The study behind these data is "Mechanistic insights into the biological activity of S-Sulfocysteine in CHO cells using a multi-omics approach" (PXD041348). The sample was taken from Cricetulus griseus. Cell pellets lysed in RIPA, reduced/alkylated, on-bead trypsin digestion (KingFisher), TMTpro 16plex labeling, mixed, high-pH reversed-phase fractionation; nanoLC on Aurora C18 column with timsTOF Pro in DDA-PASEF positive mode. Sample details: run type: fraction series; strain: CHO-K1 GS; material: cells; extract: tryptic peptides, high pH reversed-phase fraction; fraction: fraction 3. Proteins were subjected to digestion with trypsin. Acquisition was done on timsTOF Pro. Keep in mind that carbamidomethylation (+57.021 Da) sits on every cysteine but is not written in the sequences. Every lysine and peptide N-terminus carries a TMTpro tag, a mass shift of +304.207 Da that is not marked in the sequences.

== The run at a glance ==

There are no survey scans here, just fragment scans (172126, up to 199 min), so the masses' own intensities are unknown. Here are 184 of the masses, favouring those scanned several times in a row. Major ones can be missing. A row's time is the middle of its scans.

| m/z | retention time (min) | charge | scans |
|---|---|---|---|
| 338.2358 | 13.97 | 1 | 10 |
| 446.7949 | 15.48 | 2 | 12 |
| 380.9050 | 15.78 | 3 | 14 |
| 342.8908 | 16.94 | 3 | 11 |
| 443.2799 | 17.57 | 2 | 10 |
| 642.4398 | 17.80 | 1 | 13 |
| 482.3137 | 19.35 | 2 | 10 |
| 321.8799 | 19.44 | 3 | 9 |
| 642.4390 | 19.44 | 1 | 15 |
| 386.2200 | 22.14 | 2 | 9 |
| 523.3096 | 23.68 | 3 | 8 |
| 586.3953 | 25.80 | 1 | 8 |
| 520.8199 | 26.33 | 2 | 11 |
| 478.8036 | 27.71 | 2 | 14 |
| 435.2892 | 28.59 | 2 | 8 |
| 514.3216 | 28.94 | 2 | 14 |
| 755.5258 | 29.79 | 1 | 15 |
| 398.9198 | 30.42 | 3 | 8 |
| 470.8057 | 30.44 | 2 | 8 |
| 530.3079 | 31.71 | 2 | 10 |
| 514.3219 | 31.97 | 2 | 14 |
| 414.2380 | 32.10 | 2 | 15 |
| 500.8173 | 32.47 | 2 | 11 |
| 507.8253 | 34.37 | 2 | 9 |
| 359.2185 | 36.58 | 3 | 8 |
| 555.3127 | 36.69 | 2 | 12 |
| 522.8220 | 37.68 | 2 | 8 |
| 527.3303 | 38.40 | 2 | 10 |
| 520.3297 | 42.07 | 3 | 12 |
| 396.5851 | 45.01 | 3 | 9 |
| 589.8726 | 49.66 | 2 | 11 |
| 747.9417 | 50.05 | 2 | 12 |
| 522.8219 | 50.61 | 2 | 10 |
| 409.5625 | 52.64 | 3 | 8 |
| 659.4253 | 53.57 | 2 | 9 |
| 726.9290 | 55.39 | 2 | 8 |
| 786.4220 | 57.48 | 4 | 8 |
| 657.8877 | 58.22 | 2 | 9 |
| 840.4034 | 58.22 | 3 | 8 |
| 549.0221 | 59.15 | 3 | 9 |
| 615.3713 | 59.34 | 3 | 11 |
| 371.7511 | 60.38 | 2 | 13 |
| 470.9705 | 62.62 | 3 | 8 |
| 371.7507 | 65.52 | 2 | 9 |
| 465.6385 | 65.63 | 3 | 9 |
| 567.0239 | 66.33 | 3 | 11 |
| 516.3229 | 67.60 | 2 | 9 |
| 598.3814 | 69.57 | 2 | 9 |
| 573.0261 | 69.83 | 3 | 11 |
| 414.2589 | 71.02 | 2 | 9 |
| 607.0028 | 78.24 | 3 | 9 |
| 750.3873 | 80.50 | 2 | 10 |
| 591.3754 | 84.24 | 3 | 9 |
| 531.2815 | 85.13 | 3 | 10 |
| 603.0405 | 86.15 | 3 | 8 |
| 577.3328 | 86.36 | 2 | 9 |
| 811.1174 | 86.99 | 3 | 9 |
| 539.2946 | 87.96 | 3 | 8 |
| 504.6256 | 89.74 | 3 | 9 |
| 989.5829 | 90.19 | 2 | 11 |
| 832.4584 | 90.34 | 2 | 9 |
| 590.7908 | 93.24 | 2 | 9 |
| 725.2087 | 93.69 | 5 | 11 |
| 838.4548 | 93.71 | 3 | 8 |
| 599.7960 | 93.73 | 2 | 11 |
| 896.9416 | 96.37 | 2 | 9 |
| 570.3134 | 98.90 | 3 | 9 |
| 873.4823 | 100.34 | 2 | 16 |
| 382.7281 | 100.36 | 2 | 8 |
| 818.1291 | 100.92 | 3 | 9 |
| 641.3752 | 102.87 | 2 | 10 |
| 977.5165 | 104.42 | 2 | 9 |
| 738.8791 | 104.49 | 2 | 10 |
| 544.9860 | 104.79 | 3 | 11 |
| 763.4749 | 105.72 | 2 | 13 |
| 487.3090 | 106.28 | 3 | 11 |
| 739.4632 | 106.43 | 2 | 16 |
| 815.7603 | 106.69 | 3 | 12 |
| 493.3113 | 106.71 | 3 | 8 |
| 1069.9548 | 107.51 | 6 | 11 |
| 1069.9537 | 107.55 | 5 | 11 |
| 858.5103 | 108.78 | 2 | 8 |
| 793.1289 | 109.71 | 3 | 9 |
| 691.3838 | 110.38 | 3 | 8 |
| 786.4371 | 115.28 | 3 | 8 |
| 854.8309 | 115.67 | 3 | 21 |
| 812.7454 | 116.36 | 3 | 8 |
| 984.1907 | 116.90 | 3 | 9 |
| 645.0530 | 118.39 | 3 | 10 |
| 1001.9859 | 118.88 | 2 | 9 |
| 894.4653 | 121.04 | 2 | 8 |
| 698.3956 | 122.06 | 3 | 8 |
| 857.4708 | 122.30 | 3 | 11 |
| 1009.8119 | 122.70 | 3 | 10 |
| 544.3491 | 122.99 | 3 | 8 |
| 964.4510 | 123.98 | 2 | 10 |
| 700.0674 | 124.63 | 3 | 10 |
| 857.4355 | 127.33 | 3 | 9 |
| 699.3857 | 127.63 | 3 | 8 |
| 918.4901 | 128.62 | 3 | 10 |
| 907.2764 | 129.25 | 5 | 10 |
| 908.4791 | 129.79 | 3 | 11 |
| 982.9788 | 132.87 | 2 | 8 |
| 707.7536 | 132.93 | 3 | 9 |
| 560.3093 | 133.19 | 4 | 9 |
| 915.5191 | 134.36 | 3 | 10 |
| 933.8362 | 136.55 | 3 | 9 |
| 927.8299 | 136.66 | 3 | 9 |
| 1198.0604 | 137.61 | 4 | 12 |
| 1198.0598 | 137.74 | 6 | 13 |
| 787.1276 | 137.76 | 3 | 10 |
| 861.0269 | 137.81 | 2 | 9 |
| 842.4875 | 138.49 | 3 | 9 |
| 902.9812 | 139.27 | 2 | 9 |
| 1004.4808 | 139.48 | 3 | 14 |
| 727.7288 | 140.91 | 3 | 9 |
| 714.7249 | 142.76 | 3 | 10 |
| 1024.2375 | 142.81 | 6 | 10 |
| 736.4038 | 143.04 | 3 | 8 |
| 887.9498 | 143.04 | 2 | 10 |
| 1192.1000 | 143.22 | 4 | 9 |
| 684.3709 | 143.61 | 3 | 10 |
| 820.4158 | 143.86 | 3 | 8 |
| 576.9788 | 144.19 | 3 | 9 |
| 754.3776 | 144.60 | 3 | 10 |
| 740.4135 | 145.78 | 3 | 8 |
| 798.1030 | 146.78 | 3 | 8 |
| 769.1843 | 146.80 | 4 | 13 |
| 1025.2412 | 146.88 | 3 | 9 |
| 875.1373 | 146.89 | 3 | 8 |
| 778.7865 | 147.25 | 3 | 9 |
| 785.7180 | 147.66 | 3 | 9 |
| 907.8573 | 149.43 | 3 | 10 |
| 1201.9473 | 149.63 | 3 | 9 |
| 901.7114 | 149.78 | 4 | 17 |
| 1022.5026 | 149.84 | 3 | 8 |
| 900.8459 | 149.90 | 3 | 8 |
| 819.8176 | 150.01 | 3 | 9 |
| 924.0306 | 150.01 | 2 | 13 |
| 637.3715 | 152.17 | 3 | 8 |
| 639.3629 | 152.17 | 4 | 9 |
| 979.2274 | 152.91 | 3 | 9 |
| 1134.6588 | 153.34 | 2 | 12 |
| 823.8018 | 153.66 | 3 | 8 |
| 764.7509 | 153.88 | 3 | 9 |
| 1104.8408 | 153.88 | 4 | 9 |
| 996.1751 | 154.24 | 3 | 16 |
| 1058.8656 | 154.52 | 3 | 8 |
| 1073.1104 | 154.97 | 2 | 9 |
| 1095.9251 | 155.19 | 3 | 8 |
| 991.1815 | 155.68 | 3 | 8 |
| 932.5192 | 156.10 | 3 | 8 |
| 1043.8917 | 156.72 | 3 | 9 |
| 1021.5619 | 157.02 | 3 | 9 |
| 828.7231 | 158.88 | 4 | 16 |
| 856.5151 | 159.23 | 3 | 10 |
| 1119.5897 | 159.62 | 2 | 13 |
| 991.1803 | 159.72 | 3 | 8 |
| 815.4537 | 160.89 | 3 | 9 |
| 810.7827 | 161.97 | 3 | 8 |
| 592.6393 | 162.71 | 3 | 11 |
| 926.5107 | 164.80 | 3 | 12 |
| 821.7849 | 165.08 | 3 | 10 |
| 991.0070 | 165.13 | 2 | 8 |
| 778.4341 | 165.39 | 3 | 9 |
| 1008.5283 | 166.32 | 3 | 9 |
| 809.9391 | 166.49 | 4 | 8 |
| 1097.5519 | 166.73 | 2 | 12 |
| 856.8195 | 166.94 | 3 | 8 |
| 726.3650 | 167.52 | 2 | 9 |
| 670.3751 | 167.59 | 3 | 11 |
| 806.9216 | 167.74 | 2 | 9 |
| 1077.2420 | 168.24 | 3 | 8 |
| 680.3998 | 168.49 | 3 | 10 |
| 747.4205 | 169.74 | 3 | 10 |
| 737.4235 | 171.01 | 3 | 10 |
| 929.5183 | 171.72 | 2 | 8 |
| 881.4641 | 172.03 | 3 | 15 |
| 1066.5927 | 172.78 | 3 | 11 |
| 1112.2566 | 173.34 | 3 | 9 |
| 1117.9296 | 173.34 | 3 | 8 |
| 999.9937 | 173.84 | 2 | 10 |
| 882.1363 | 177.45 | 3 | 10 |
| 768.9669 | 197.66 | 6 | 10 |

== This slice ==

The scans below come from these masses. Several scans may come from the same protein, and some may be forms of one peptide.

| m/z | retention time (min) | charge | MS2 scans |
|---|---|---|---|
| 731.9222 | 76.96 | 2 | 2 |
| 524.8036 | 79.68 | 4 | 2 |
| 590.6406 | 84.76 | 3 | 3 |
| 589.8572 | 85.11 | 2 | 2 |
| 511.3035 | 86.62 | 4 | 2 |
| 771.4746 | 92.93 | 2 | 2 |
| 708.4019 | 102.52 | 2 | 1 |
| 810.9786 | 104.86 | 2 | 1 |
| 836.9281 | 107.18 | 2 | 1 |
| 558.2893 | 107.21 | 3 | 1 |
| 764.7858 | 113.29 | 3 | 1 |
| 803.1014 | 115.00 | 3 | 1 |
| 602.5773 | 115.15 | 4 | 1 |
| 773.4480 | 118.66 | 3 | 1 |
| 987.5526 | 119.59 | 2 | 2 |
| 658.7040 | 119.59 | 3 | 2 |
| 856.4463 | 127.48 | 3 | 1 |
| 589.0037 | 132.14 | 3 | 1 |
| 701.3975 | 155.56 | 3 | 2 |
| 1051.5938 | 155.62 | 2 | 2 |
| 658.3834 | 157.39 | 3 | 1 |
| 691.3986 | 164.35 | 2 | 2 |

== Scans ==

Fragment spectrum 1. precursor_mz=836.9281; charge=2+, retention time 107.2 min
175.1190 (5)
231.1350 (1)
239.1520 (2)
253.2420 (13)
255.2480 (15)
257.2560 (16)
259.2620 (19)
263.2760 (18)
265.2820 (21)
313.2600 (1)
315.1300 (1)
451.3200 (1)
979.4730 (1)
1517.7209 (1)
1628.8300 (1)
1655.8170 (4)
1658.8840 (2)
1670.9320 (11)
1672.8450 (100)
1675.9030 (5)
Best candidate: NVCTEAGMFAIR
Confidence in the match: toss-up, 60%
Also possible: none
From: 26S proteasome regulatory subunit 10B (Psmc6, A0A9J7J8R2), if the peptide is right
Interpreted peaks: y1 at 175.12, b6 at 979.47, p at 1672.85

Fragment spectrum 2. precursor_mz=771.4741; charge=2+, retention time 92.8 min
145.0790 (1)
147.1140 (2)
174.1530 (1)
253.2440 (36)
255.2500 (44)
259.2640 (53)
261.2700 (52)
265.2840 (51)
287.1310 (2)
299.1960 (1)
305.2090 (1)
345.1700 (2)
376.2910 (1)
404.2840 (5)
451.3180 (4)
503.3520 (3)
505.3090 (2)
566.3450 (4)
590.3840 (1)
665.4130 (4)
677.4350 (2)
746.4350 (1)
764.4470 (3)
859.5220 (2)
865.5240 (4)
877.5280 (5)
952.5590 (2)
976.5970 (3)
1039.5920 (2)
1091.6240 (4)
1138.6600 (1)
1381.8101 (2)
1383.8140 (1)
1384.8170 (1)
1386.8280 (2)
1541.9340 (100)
Best candidate: VVSSSIVDK
Confidence in the match: very likely, 90%
Also possible: none
From: 26S proteasome regulatory subunit 10B (Psmc6, A0A9J7J8R2)
Interpreted peaks: a1 at 376.29, b1 at 404.28, y1 at 451.32, b2 at 503.35, y2 at 566.35, b3 at 590.38, y3 at 665.41, b5-H2O at 746.44, b5 at 764.45, b6-H2O at 859.52, y5 at 865.52, b6 at 877.53, y6 at 952.56, b7 at 976.60, y7 at 1039.59, b8 at 1091.62, y8 at 1138.66, p at 1541.93

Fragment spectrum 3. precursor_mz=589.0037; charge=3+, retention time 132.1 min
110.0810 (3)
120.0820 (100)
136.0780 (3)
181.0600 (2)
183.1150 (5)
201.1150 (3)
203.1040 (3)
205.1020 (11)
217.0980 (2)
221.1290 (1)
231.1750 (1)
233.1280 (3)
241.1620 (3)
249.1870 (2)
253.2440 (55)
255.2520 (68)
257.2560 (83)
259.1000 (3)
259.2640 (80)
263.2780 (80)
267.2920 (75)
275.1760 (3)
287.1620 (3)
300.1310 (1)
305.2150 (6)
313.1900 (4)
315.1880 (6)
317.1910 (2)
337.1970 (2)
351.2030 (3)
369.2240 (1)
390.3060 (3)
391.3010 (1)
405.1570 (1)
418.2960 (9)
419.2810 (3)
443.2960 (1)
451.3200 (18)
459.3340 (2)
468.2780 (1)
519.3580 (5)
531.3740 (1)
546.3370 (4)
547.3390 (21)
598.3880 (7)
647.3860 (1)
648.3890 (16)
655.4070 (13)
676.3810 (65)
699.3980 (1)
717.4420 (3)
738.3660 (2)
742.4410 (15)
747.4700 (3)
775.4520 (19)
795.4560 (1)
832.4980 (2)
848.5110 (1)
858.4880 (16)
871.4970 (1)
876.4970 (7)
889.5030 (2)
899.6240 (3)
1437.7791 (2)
Best candidate: LEEVTFSGFK
Confidence in the match: near certain, 99%
Also possible: none
From: Beta-hexosaminidase (A0A8C2MQK0)
Interpreted peaks: immonium F at 120.08, intact tag at 305.22, a1 at 390.31, b1 at 418.30, y1 at 451.32, b2 at 547.34, y2 at 598.39, a3 at 648.39, y3 at 655.41, b3 at 676.38, y4 at 742.44, b4 at 775.45, b5-H2O at 858.49, y5-H2O at 871.50, b5 at 876.50, y5 at 889.50

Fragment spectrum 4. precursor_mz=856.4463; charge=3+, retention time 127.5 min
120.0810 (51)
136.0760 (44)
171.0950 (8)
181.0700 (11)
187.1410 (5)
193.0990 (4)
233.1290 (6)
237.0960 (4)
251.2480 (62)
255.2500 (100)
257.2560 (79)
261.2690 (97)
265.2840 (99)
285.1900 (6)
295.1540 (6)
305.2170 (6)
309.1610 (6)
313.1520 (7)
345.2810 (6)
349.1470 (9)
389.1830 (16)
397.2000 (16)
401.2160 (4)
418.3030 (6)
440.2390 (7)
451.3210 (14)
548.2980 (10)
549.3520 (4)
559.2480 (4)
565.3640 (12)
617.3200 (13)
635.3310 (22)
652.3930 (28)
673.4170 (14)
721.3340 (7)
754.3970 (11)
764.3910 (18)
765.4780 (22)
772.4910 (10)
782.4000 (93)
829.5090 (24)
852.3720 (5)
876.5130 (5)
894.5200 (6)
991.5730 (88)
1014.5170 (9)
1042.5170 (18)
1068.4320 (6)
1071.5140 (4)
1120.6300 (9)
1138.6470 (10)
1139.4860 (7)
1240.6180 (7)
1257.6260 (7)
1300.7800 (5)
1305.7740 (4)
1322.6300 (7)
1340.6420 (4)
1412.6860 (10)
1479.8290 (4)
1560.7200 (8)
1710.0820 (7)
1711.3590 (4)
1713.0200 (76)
Best candidate: DQSFPYQSTAFPELSNK
Confidence in the match: near certain, 99%
Also possible: none
From: Beta-hexosaminidase (A0A8C2MQK0)
Interpreted peaks: immonium F at 120.08, immonium Y at 136.08, int. PYQ at 389.18, y1 at 451.32, b2 at 548.30, y2 at 565.36, b3-H2O at 617.32, b3 at 635.33, y3 at 652.39, b4-H2O at 764.39, y4 at 765.48, b4 at 782.40, y5-H2O at 876.51, y5 at 894.52, y6 at 991.57, a6 at 1014.52, b6 at 1042.52, y7-H2O at 1120.63, y7 at 1138.65, b9-H2O at 1340.64

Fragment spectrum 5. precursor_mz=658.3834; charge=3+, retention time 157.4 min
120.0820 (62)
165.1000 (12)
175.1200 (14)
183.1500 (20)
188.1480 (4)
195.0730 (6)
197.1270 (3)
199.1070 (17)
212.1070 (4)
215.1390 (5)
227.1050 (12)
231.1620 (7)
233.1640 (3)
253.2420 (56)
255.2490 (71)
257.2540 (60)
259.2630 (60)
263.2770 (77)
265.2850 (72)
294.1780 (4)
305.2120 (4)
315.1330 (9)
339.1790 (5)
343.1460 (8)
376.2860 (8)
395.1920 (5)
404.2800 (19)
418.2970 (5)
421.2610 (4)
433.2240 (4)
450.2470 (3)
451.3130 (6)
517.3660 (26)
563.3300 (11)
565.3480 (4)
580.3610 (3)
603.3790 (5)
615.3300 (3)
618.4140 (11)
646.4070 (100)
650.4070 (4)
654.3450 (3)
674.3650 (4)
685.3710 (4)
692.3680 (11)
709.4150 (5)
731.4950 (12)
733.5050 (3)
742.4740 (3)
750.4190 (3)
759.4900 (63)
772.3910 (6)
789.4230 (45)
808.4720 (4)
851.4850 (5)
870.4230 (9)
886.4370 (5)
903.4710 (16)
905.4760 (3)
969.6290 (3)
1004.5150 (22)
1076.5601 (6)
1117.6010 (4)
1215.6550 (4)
Best candidate: VIELPLTNPELFQR
Confidence in the match: near certain, 99%
Also possible: none
From: 26S proteasome regulatory subunit 10B (Psmc6, A0A9J7J8R2)
Interpreted peaks: immonium F at 120.08, y1 at 175.12, int. LT-H2O at 197.13, int. LT at 215.14, intact tag at 305.21, a1 at 376.29, b1 at 404.28, y3-NH3 at 433.22, y3 at 450.25, b2 at 517.37, y4 at 563.33, a3 at 618.41, b3 at 646.41, y5-H2O at 674.37, y5 at 692.37, a4 at 731.50, b4 at 759.49, y6-NH3 at 772.39, y6 at 789.42, y7-NH3 at 886.44, y7 at 903.47, b6 at 969.63, y8 at 1004.52, y9 at 1117.60

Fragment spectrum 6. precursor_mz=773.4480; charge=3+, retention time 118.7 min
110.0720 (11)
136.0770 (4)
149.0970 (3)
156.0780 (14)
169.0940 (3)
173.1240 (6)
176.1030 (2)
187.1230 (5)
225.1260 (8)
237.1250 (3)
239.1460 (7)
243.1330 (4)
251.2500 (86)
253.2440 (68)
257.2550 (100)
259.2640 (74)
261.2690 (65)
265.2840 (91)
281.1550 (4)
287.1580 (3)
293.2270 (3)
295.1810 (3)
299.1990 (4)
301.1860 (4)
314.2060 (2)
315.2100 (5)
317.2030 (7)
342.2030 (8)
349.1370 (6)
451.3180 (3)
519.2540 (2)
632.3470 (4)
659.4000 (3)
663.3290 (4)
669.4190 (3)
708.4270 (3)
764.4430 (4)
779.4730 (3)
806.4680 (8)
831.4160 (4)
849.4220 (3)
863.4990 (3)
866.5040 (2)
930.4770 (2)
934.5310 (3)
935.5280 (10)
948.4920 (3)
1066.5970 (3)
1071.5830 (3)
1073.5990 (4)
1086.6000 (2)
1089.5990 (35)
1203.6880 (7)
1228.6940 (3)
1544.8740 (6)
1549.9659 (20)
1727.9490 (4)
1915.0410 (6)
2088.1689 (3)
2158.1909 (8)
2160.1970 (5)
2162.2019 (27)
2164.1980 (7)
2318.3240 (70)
Best candidate: VVSSSIVDKYIGESAR
Confidence in the match: very likely, 90%
Also possible: none
From: 26S proteasome regulatory subunit 10B (Psmc6, A0A9J7J8R2)
Interpreted peaks: immonium Y at 136.08, y5 at 519.25, y6 at 632.35, b4-H2O at 659.40, b5 at 764.44, b8-H2O at 1073.60, y15 at 1915.04, p at 2318.32

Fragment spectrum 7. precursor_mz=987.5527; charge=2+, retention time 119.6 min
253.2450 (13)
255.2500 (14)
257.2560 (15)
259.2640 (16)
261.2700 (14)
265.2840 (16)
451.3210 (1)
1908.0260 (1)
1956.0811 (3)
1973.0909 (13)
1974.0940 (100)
Best candidate: AVASQLDCNFLK
Confidence in the match: toss-up, 60%
Also possible: none
From: 26S proteasome regulatory subunit 10B (Psmc6, A0A9J7J8R2), if the peptide is right
Interpreted peaks: y1 at 451.32, p at 1974.09

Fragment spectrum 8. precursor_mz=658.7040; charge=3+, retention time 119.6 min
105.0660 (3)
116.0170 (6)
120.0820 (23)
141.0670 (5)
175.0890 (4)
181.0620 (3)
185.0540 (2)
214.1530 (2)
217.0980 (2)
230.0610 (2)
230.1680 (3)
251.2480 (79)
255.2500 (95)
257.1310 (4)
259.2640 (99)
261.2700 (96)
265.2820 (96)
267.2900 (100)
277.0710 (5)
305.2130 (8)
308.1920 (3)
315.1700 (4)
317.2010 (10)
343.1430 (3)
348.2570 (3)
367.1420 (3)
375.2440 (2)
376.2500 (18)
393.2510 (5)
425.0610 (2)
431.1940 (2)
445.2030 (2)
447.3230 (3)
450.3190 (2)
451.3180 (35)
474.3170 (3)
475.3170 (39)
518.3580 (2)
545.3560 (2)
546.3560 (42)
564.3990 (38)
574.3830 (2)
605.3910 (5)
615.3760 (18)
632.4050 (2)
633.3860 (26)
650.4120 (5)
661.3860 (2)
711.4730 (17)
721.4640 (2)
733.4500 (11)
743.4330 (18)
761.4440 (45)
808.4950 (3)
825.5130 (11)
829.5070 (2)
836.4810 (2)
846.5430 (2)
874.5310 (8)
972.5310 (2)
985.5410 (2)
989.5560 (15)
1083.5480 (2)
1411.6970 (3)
Best candidate: AVASQLDCNFLK
Confidence in the match: near certain, 99%
Also possible: none
From: 26S proteasome regulatory subunit 10B (Psmc6, A0A9J7J8R2)
Interpreted peaks: immonium F at 120.08, intact tag at 305.21, a1 at 348.26, b1 at 376.25, a2 at 447.32, y1 at 451.32, b2 at 475.32, a3 at 518.36, b3 at 546.36, y2 at 564.40, a4 at 605.39, b4-H2O at 615.38, b4 at 633.39, y3 at 711.47, a5 at 733.45, b5-H2O at 743.43, b5 at 761.44, y4 at 825.51, b6 at 874.53, b7-NH3 at 972.53, y5 at 985.54, b7 at 989.56, y6-NH3 at 1083.55

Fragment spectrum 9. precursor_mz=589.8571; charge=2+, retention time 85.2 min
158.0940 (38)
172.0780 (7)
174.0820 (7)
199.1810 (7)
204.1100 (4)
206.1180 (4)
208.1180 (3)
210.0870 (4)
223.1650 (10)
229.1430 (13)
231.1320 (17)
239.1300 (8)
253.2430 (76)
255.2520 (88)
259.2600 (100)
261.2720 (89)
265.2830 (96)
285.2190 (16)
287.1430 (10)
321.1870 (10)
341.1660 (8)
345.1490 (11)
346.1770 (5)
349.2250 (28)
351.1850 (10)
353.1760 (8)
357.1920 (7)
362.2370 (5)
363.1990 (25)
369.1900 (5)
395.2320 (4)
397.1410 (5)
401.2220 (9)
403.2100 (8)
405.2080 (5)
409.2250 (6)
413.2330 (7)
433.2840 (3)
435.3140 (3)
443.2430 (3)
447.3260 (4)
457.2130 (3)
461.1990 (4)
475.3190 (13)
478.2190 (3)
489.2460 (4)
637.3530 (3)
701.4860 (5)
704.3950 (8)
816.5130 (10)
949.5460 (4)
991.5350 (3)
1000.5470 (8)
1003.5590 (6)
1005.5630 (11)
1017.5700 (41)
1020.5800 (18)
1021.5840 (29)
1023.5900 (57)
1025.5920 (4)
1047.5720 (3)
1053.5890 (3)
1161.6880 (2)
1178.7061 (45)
Best candidate: GILIDTSR
Confidence in the match: toss-up, 55%
Also possible: GILLDTSR, long shot, 30%
From: Beta-hexosaminidase (A0A8C2MQK0)
Interpreted peaks, taking the likeliest candidate: y1-NH3 at 158.09, y3-NH3 at 346.18, b1 at 362.24, y3 at 363.20, a2 at 447.33, y4-NH3 at 461.20, b2 at 475.32, y4 at 478.22, b4 at 701.49, y6 at 704.40, b5 at 816.51, p at 1178.71

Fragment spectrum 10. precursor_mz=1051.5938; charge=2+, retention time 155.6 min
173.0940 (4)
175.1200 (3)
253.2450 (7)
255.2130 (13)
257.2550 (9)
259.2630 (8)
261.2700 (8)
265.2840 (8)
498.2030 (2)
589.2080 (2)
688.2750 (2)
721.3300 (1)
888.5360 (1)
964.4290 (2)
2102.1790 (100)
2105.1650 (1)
Best candidate: EVIELPLTNPELFQR
Confidence in the match: toss-up, 60%
Also possible: none
From: 26S proteasome regulatory subunit 10B (Psmc6, A0A9J7J8R2), if the peptide is right
Interpreted peaks: y1 at 175.12, b5 at 888.54, p at 2102.18

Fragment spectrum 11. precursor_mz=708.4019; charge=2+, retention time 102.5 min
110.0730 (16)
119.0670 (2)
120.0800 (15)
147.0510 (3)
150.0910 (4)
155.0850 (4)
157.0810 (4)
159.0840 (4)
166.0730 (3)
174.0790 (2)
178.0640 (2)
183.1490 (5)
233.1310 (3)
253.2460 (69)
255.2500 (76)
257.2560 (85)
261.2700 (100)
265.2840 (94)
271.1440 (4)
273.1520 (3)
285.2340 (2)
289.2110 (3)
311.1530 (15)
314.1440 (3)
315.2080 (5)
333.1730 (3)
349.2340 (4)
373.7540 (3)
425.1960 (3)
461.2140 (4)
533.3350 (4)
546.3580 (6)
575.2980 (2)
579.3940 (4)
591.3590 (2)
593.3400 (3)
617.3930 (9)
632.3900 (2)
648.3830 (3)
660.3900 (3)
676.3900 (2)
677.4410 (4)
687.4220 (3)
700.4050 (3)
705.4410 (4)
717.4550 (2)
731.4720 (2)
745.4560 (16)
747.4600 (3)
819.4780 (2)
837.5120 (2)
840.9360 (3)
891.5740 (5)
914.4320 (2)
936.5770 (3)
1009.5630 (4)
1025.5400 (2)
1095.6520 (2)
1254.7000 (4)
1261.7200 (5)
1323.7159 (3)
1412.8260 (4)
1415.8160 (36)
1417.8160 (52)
Best candidate: GIAAQPLFTGH
Confidence in the match: toss-up, 45%
Also possible: none
From: Beta-hexosaminidase (A0A8C2MQK0), if the peptide is right
Interpreted peaks: immonium H at 110.07, immonium F at 120.08, y3 at 314.14, y4 at 461.21, b3 at 546.36, b4 at 617.39, a5 at 717.46, b5 at 745.46

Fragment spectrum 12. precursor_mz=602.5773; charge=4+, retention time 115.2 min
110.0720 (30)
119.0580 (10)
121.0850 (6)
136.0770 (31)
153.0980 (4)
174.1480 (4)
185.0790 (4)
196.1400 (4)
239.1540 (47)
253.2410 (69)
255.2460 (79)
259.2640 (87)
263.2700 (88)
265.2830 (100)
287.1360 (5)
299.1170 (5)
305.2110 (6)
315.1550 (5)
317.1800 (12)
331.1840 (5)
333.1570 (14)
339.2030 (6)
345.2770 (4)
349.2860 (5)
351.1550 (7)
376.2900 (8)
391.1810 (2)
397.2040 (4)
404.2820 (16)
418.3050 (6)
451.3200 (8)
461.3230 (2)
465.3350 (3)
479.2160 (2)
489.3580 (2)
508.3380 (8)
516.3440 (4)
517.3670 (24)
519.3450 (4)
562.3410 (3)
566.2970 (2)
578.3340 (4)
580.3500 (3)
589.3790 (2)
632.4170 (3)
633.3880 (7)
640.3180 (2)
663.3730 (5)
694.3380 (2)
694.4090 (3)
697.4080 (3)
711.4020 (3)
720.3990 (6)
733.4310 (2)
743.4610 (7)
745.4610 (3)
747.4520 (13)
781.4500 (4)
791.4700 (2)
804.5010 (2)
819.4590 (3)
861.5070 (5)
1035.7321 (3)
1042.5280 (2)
Best candidate: VIPEFDTPGHTQSWGK
Confidence in the match: very likely, 90%
Also possible: none
From: Beta-hexosaminidase (A0A8C2MQK0)
Interpreted peaks: immonium H at 110.07, intact tag at 305.21, y3-NH3++ at 339.20, a1 at 376.29, b1 at 404.28, y1 at 451.32, y2 at 508.34, b2 at 517.37, y3 at 694.41, b4 at 743.46, y4 at 781.45

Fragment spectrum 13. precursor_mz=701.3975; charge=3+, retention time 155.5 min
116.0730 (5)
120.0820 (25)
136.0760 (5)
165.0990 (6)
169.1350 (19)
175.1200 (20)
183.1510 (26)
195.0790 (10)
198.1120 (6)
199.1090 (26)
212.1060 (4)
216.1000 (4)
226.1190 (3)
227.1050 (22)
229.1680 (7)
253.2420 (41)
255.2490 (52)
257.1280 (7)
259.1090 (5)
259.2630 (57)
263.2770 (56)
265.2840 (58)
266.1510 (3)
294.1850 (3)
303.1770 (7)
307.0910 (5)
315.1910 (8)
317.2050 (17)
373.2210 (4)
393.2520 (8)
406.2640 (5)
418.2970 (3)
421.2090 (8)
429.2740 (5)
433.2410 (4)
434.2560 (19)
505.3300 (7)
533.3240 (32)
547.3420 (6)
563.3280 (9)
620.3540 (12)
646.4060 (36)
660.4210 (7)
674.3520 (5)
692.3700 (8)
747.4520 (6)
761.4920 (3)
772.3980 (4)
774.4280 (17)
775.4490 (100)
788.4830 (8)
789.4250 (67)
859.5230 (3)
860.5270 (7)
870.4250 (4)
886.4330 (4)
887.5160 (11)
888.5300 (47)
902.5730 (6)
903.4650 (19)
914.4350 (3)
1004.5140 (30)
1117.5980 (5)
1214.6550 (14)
Relative to scan 5, this peptide measures about 129.04 Da heavier. Shared peaks include scan 5's y1, y4, y5, y6, y7, y8 and y9. Moved by the same mass: scan 5's b1 to 533.32 (b2 here), b2 to 646.41 (b3 here), b3 to 775.45 (b4 here), b4 to 888.53 (b5 here).
Best candidate: EVIELPLTNPELFQR
Confidence in the match: near certain, 99%
Also possible: none
From: 26S proteasome regulatory subunit 10B (Psmc6, A0A9J7J8R2)
Interpreted peaks: immonium F at 120.08, y1 at 175.12, y2 at 303.18, a1 at 406.26, b1 at 434.26, a2 at 505.33, b2 at 533.32, y4 at 563.33, b3 at 646.41, y5 at 692.37, a4 at 747.45, y6-NH3 at 772.40, b4 at 775.45, y6 at 789.43, y7-NH3 at 886.43, b5 at 888.53, y7 at 903.47, y8 at 1004.51, y9 at 1117.60, y10 at 1214.66

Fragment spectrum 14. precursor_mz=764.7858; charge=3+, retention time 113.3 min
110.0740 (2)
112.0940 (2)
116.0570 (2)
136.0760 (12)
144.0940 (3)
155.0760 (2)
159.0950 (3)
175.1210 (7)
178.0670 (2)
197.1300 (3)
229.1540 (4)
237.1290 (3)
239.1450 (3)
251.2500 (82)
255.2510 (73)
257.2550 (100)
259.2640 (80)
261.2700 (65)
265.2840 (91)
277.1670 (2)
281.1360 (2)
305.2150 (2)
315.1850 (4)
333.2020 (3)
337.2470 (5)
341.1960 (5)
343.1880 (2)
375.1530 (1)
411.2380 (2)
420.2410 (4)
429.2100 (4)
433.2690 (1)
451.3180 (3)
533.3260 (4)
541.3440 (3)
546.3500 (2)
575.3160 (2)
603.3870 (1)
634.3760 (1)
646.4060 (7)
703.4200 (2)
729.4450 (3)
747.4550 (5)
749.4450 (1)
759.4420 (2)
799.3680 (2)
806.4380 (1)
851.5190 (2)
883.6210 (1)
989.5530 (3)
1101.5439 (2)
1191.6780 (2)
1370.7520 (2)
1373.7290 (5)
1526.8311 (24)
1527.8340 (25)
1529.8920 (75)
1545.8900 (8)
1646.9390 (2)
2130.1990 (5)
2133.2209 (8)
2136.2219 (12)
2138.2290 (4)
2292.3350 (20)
Best candidate: DLLTPCYIEKK
Confidence in the match: very likely, 90%
Also possible: none
From: Beta-hexosaminidase (A0A8C2MQK0)
Interpreted peaks: immonium Y at 136.08, intact tag at 305.22, b1 at 420.24, y1 at 451.32, b2 at 533.33, b3 at 646.41, b4-H2O at 729.45, b4 at 747.46, y2 at 883.62, y7 at 1545.89, y8 at 1646.94, p at 2292.34

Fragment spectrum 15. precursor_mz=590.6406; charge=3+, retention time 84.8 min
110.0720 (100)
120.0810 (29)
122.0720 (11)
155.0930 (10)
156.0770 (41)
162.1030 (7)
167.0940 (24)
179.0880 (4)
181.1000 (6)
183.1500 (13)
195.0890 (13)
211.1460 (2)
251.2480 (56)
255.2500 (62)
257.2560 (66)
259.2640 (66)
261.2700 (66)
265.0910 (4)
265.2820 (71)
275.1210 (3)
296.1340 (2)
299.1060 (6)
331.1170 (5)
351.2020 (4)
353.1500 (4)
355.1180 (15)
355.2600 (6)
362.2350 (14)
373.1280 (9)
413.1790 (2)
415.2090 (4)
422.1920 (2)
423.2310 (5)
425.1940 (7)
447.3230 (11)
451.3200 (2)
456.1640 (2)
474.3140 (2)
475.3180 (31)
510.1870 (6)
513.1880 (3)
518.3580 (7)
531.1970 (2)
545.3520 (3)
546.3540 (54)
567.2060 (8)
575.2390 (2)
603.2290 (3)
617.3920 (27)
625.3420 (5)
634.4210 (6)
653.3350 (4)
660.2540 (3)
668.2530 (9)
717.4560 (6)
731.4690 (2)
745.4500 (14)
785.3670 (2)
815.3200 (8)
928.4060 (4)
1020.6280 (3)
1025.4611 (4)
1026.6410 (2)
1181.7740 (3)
Best candidate: GIAAQPLFTGHCGH
Confidence in the match: near certain, 99%
Also possible: none
From: Beta-hexosaminidase (A0A8C2MQK0)
Interpreted peaks: immonium H at 110.07, immonium F at 120.08, y1 at 156.08, y2-H2O at 195.09, int. TGH at 296.13, y3-H2O at 355.12, b1 at 362.24, y3 at 373.13, a2 at 447.32, int. TGHC at 456.16, b2 at 475.32, y4 at 510.19, a3 at 518.36, b3 at 546.35, y5 at 567.21, b4 at 617.39, int. PLFTGH at 653.34, y6 at 668.25, a5 at 717.46, b5 at 745.45, y7 at 815.32, y8 at 928.41, y9 at 1025.46

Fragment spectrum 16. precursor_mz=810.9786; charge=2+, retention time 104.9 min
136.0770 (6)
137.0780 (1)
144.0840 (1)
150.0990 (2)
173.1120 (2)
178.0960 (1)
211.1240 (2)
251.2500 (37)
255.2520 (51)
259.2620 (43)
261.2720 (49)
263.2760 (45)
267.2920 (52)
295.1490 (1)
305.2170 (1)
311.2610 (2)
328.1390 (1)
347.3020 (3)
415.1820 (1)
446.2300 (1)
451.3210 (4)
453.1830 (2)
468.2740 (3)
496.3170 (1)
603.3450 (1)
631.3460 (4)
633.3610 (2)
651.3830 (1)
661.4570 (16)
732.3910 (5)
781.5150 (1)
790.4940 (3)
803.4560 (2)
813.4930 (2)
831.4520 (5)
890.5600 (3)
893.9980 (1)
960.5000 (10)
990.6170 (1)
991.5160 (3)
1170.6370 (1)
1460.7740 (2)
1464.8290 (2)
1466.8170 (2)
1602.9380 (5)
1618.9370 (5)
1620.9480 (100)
Best candidate: YYTVEPLK
Confidence in the match: very likely, 90%
Also possible: none
From: Beta-hexosaminidase (A0A8C2MQK0)
Interpreted peaks: immonium Y at 136.08, intact tag at 305.22, y1 at 451.32, b1 at 468.27, a2 at 603.35, b2 at 631.35, y3 at 661.46, b3 at 732.39, y4 at 790.49, b4 at 831.45, b5 at 960.50, y6 at 990.62, b7 at 1170.64, p at 1620.95

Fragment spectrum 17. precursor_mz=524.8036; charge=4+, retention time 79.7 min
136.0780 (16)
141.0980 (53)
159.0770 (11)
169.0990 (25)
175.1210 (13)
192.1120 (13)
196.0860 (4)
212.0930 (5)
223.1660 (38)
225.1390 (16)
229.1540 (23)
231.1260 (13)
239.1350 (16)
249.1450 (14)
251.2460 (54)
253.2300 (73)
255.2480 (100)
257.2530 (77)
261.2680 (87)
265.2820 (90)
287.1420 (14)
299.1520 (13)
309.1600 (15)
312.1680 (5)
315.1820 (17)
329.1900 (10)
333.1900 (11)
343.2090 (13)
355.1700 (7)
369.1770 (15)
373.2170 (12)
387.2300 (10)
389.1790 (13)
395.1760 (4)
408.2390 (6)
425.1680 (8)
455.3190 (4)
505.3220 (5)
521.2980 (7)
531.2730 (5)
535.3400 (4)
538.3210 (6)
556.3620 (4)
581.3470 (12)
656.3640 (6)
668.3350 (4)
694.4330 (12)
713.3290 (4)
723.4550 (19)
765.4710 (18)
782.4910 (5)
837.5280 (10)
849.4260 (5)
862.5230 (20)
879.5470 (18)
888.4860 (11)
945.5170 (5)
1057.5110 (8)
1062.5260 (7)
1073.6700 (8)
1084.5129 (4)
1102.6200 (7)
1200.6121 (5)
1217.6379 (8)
Best candidate: TNRPDTLDPALLRPGR
Confidence in the match: very likely, 90%
Also possible: none
From: 26S proteasome regulatory subunit 10B (Psmc6, A0A9J7J8R2)
Interpreted peaks: y1 at 175.12, y3-NH3 at 312.17, y3 at 329.19, b4++ at 387.23, y5-NH3 at 581.35, y6-NH3 at 694.43, y7-NH3 at 765.47, y7 at 782.49, y8-NH3 at 862.52, y8 at 879.55, b5 at 888.49, b7 at 1102.62, b8-NH3 at 1200.61, b8 at 1217.64

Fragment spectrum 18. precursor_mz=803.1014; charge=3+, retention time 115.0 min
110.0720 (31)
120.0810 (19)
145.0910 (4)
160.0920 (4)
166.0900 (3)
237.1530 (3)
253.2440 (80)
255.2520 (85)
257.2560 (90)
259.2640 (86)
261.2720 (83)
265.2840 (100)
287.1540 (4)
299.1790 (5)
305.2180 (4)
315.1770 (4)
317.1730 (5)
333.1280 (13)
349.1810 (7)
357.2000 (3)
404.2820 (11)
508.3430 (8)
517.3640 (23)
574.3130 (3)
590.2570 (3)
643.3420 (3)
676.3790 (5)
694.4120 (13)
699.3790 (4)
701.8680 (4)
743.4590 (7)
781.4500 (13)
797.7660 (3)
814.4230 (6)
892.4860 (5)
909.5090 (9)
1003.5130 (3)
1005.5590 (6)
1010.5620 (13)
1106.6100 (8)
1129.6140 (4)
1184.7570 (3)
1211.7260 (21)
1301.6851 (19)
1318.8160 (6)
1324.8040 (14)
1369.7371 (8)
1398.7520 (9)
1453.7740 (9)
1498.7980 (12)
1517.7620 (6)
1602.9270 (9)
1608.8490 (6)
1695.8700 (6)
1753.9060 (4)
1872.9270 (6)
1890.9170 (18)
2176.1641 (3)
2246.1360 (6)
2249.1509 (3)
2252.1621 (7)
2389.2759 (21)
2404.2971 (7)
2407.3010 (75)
The same neutral mass as scan 12, at another charge and at about the same time. Recurring here: scan 12's b1, b2, b4, y2, y3 and y4.
Best candidate: VIPEFDTPGHTQSWGK
Confidence in the match: near certain, 99%
Also possible: none
From: Beta-hexosaminidase (A0A8C2MQK0)
Interpreted peaks: immonium H at 110.07, immonium F at 120.08, b1 at 404.28, y2 at 508.34, b2 at 517.36, y7++ at 574.31, y3 at 694.41, b10++ at 699.38, y10++ at 701.87, b4 at 743.46, y4 at 781.45, y5-NH3 at 892.49, y5 at 909.51, b6 at 1005.56, y6 at 1010.56, b7 at 1106.61, y7-H2O at 1129.61, y9 at 1301.69, b11 at 1498.80, y11 at 1517.76, b12-H2O at 1608.85, b13-H2O at 1695.87, y14-H2O at 1872.93, y14 at 1890.92

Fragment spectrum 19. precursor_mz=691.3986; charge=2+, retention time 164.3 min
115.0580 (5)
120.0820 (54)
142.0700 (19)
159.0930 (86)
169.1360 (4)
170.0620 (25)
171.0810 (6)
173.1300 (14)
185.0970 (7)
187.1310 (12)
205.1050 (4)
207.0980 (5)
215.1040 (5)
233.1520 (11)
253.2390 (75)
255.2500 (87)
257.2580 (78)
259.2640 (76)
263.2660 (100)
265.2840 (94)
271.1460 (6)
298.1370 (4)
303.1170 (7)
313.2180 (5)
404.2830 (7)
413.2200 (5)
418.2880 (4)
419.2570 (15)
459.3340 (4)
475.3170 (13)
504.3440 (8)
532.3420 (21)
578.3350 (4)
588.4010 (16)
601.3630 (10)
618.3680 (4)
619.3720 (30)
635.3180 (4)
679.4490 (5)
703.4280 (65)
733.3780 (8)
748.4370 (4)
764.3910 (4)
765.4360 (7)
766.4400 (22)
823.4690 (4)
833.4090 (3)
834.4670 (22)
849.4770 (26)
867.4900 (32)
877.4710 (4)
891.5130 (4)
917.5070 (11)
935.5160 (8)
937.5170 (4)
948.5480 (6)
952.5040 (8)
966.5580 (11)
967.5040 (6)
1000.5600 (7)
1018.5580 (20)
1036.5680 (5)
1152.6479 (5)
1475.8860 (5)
Best candidate: VALDMTTLTI
Confidence in the match: very likely, 90%
Also possible: none
From: 26S proteasome regulatory subunit 10B (Psmc6, A0A9J7J8R2)
Interpreted peaks: y2 at 233.15, b1 at 404.28, b2 at 475.32, b3 at 588.40, b4 at 703.43, b5 at 834.47, b6-H2O at 917.51, b6 at 935.52, b7-H2O at 1018.56, b7 at 1036.57

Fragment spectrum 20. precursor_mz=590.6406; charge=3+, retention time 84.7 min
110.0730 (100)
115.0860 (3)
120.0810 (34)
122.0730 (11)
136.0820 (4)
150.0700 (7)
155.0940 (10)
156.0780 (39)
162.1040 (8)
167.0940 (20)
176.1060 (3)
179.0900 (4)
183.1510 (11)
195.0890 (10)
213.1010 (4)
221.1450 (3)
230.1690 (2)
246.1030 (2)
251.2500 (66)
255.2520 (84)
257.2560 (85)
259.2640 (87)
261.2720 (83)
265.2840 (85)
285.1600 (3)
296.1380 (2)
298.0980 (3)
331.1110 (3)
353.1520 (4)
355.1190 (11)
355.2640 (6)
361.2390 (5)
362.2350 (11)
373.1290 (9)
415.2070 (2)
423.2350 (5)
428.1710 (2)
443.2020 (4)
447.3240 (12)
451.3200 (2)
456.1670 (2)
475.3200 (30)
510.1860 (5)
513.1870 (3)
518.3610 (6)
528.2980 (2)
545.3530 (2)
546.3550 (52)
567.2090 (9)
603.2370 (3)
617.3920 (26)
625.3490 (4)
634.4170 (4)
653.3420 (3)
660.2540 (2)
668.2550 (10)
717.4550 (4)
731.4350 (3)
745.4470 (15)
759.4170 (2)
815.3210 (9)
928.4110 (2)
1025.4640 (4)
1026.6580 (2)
Same precursor as scan 15 and at about the same time. Shared peaks include scan 15's y1, y3, y4, y5, y6, y7, y8 and y9.
Best candidate: GIAAQPLFTGHCGH
Confidence in the match: near certain, 99%
Also possible: none
From: Beta-hexosaminidase (A0A8C2MQK0)
Interpreted peaks: immonium H at 110.07, immonium F at 120.08, y1 at 156.08, y2-H2O at 195.09, y2 at 213.10, y3-H2O at 355.12, b1 at 362.24, y3 at 373.13, int. FTGH at 443.20, a2 at 447.32, int. TGHC at 456.17, b2 at 475.32, y4 at 510.19, a3 at 518.36, b3 at 546.36, y5 at 567.21, b4 at 617.39, int. PLFTGH at 653.34, y6 at 668.26, a5 at 717.46, b5 at 745.45, y7 at 815.32, y8 at 928.41, y9 at 1025.46

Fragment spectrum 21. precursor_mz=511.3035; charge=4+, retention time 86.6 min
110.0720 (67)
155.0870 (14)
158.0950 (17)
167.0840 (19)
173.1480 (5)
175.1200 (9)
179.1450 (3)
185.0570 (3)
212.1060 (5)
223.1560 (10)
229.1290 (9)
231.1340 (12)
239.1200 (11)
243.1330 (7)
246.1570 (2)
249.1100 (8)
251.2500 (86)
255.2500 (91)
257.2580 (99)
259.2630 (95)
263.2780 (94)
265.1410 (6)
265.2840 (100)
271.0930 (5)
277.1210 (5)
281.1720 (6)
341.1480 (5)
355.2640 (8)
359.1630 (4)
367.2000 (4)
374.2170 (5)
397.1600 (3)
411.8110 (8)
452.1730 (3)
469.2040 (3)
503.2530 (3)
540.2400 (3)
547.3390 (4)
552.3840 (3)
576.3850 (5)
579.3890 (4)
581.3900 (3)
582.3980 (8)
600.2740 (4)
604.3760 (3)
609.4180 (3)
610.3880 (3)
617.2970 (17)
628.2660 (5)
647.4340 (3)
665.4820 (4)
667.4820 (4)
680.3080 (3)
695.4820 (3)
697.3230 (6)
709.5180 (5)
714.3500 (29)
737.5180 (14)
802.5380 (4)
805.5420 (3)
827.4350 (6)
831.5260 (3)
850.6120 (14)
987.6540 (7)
Best candidate: KIHIDLPNEQAR
Confidence in the match: near certain, 99%
Also possible: none
From: 26S proteasome regulatory subunit 10B (Psmc6, A0A9J7J8R2)
Interpreted peaks: immonium H at 110.07, y1-NH3 at 158.10, y1 at 175.12, y2-NH3 at 229.13, y2 at 246.16, int. PNE at 341.15, y3 at 374.22, int. PNEQ at 469.20, y4 at 503.25, int. PNEQA at 540.24, y5-NH3 at 600.27, y5 at 617.30, y6-NH3 at 697.32, a1 at 709.52, y6 at 714.35, b1 at 737.52, y7 at 827.44, b2 at 850.61, b3 at 987.65

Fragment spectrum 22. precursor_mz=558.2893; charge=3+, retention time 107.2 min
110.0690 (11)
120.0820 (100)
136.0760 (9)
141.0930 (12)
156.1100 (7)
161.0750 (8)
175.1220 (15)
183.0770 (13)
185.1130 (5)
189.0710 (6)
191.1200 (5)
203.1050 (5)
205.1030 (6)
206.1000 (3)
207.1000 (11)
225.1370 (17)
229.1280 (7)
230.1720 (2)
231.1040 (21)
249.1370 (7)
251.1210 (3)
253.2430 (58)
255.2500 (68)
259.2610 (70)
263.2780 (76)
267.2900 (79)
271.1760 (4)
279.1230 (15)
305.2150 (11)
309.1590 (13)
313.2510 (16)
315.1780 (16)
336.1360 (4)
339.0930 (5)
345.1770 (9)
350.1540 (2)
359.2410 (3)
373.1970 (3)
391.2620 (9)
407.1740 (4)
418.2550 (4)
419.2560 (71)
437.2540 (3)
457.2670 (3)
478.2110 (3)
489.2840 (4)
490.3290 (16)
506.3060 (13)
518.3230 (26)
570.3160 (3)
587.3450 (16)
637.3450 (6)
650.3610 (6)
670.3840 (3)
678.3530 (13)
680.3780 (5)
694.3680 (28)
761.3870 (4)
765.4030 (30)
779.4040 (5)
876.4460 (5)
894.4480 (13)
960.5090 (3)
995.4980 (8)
Best candidate: NVCTEAGMFAIR
Confidence in the match: near certain, 99%
Also possible: none
From: 26S proteasome regulatory subunit 10B (Psmc6, A0A9J7J8R2)
Interpreted peaks: immonium F at 120.08, y1 at 175.12, y2-NH3 at 271.18, intact tag at 305.22, int. GMF at 336.14, int. MFA at 350.15, y3 at 359.24, a1 at 391.26, int. AGMF at 407.17, b1 at 419.26, y4-NH3 at 489.28, a2 at 490.33, y4 at 506.31, b2 at 518.32, y5 at 637.35, a3 at 650.36, b3 at 678.35, y6 at 694.37, b4-H2O at 761.39, y7 at 765.40, b4 at 779.40, y8-H2O at 876.45, y8 at 894.45, y9 at 995.50

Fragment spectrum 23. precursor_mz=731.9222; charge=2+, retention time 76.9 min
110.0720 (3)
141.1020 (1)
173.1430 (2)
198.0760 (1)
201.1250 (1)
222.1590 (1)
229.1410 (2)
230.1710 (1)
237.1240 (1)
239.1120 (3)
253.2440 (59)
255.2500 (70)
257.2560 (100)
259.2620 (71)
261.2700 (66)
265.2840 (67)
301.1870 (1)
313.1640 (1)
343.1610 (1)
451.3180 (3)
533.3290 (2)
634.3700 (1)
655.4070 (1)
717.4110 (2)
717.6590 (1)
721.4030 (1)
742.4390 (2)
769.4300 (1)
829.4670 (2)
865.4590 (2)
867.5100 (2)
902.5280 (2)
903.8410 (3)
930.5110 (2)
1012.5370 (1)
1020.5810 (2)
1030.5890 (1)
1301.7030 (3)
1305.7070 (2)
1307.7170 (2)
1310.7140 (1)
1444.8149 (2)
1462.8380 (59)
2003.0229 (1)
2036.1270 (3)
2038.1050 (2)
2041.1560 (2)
Best candidate: EVTSSGFK
Confidence in the match: very likely, 90%
Also possible: none
From: a variant or close relative of Beta-hexosaminidase (A0A8C2MQK0)
Interpreted peaks: y1 at 451.32, b2 at 533.33, b3 at 634.37, y3 at 655.41, b4 at 721.40, y4 at 742.44, y5 at 829.47, b6 at 865.46, y6 at 930.51, b7 at 1012.54, p at 1462.84

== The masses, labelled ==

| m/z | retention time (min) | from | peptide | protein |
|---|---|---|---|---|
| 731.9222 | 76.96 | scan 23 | EVTSSGFK | a variant or close relative of Beta-hexosaminidase (A0A8C2MQK0) |
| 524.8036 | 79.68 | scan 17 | TNRPDTLDPALLRPGR | Psmc6 |
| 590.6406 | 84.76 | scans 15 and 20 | GIAAQPLFTGHCGH | Beta-hexosaminidase (A0A8C2MQK0) |
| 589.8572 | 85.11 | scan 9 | GILIDTSR (I or L uncertain) | Beta-hexosaminidase (A0A8C2MQK0) |
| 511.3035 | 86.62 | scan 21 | KIHIDLPNEQAR | Psmc6 |
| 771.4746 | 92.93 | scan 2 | VVSSSIVDK | Psmc6 |
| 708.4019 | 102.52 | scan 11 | GIAAQPLFTGH (only a guess) | Beta-hexosaminidase (A0A8C2MQK0), if the peptide is right |
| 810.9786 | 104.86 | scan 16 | YYTVEPLK | Beta-hexosaminidase (A0A8C2MQK0) |
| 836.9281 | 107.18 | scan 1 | NVCTEAGMFAIR (uncertain) | Psmc6, if the peptide is right |
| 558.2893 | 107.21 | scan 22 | NVCTEAGMFAIR | Psmc6 |
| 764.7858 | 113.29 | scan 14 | DLLTPCYIEKK | Beta-hexosaminidase (A0A8C2MQK0) |
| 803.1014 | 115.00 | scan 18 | VIPEFDTPGHTQSWGK | Beta-hexosaminidase (A0A8C2MQK0) |
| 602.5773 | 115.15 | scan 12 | VIPEFDTPGHTQSWGK | Beta-hexosaminidase (A0A8C2MQK0) |
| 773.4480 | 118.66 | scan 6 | VVSSSIVDKYIGESAR | Psmc6 |
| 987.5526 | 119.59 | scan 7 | AVASQLDCNFLK (uncertain) | Psmc6, if the peptide is right |
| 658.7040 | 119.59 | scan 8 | AVASQLDCNFLK | Psmc6 |
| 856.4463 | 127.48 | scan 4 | DQSFPYQSTAFPELSNK | Beta-hexosaminidase (A0A8C2MQK0) |
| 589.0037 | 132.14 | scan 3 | LEEVTFSGFK | Beta-hexosaminidase (A0A8C2MQK0) |
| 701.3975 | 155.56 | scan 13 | EVIELPLTNPELFQR | Psmc6 |
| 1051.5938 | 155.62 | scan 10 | EVIELPLTNPELFQR (uncertain) | Psmc6, if the peptide is right |
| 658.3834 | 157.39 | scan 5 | VIELPLTNPELFQR | Psmc6 |
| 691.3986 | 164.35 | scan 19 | VALDMTTLTI | Psmc6 |

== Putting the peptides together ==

- Scans 2, 5, 6, 8, 13, 17, 19, 21 and 22: 9 peptides of 26S proteasome regulatory subunit 10B (Psmc6, A0A9J7J8R2). These scans cover residues 112-121, 161-175, 200-227, 293-308, 312-323 and 359-370 of its 403 residues. Scans 1, 7 and 10 may belong here too.
- Scans 3, 4, 9, 12, 14, 15, 16, 18, 20 and 23: 8 peptides of Beta-hexosaminidase (A0A8C2MQK0) or of its close relatives. Scan 11 may belong here too.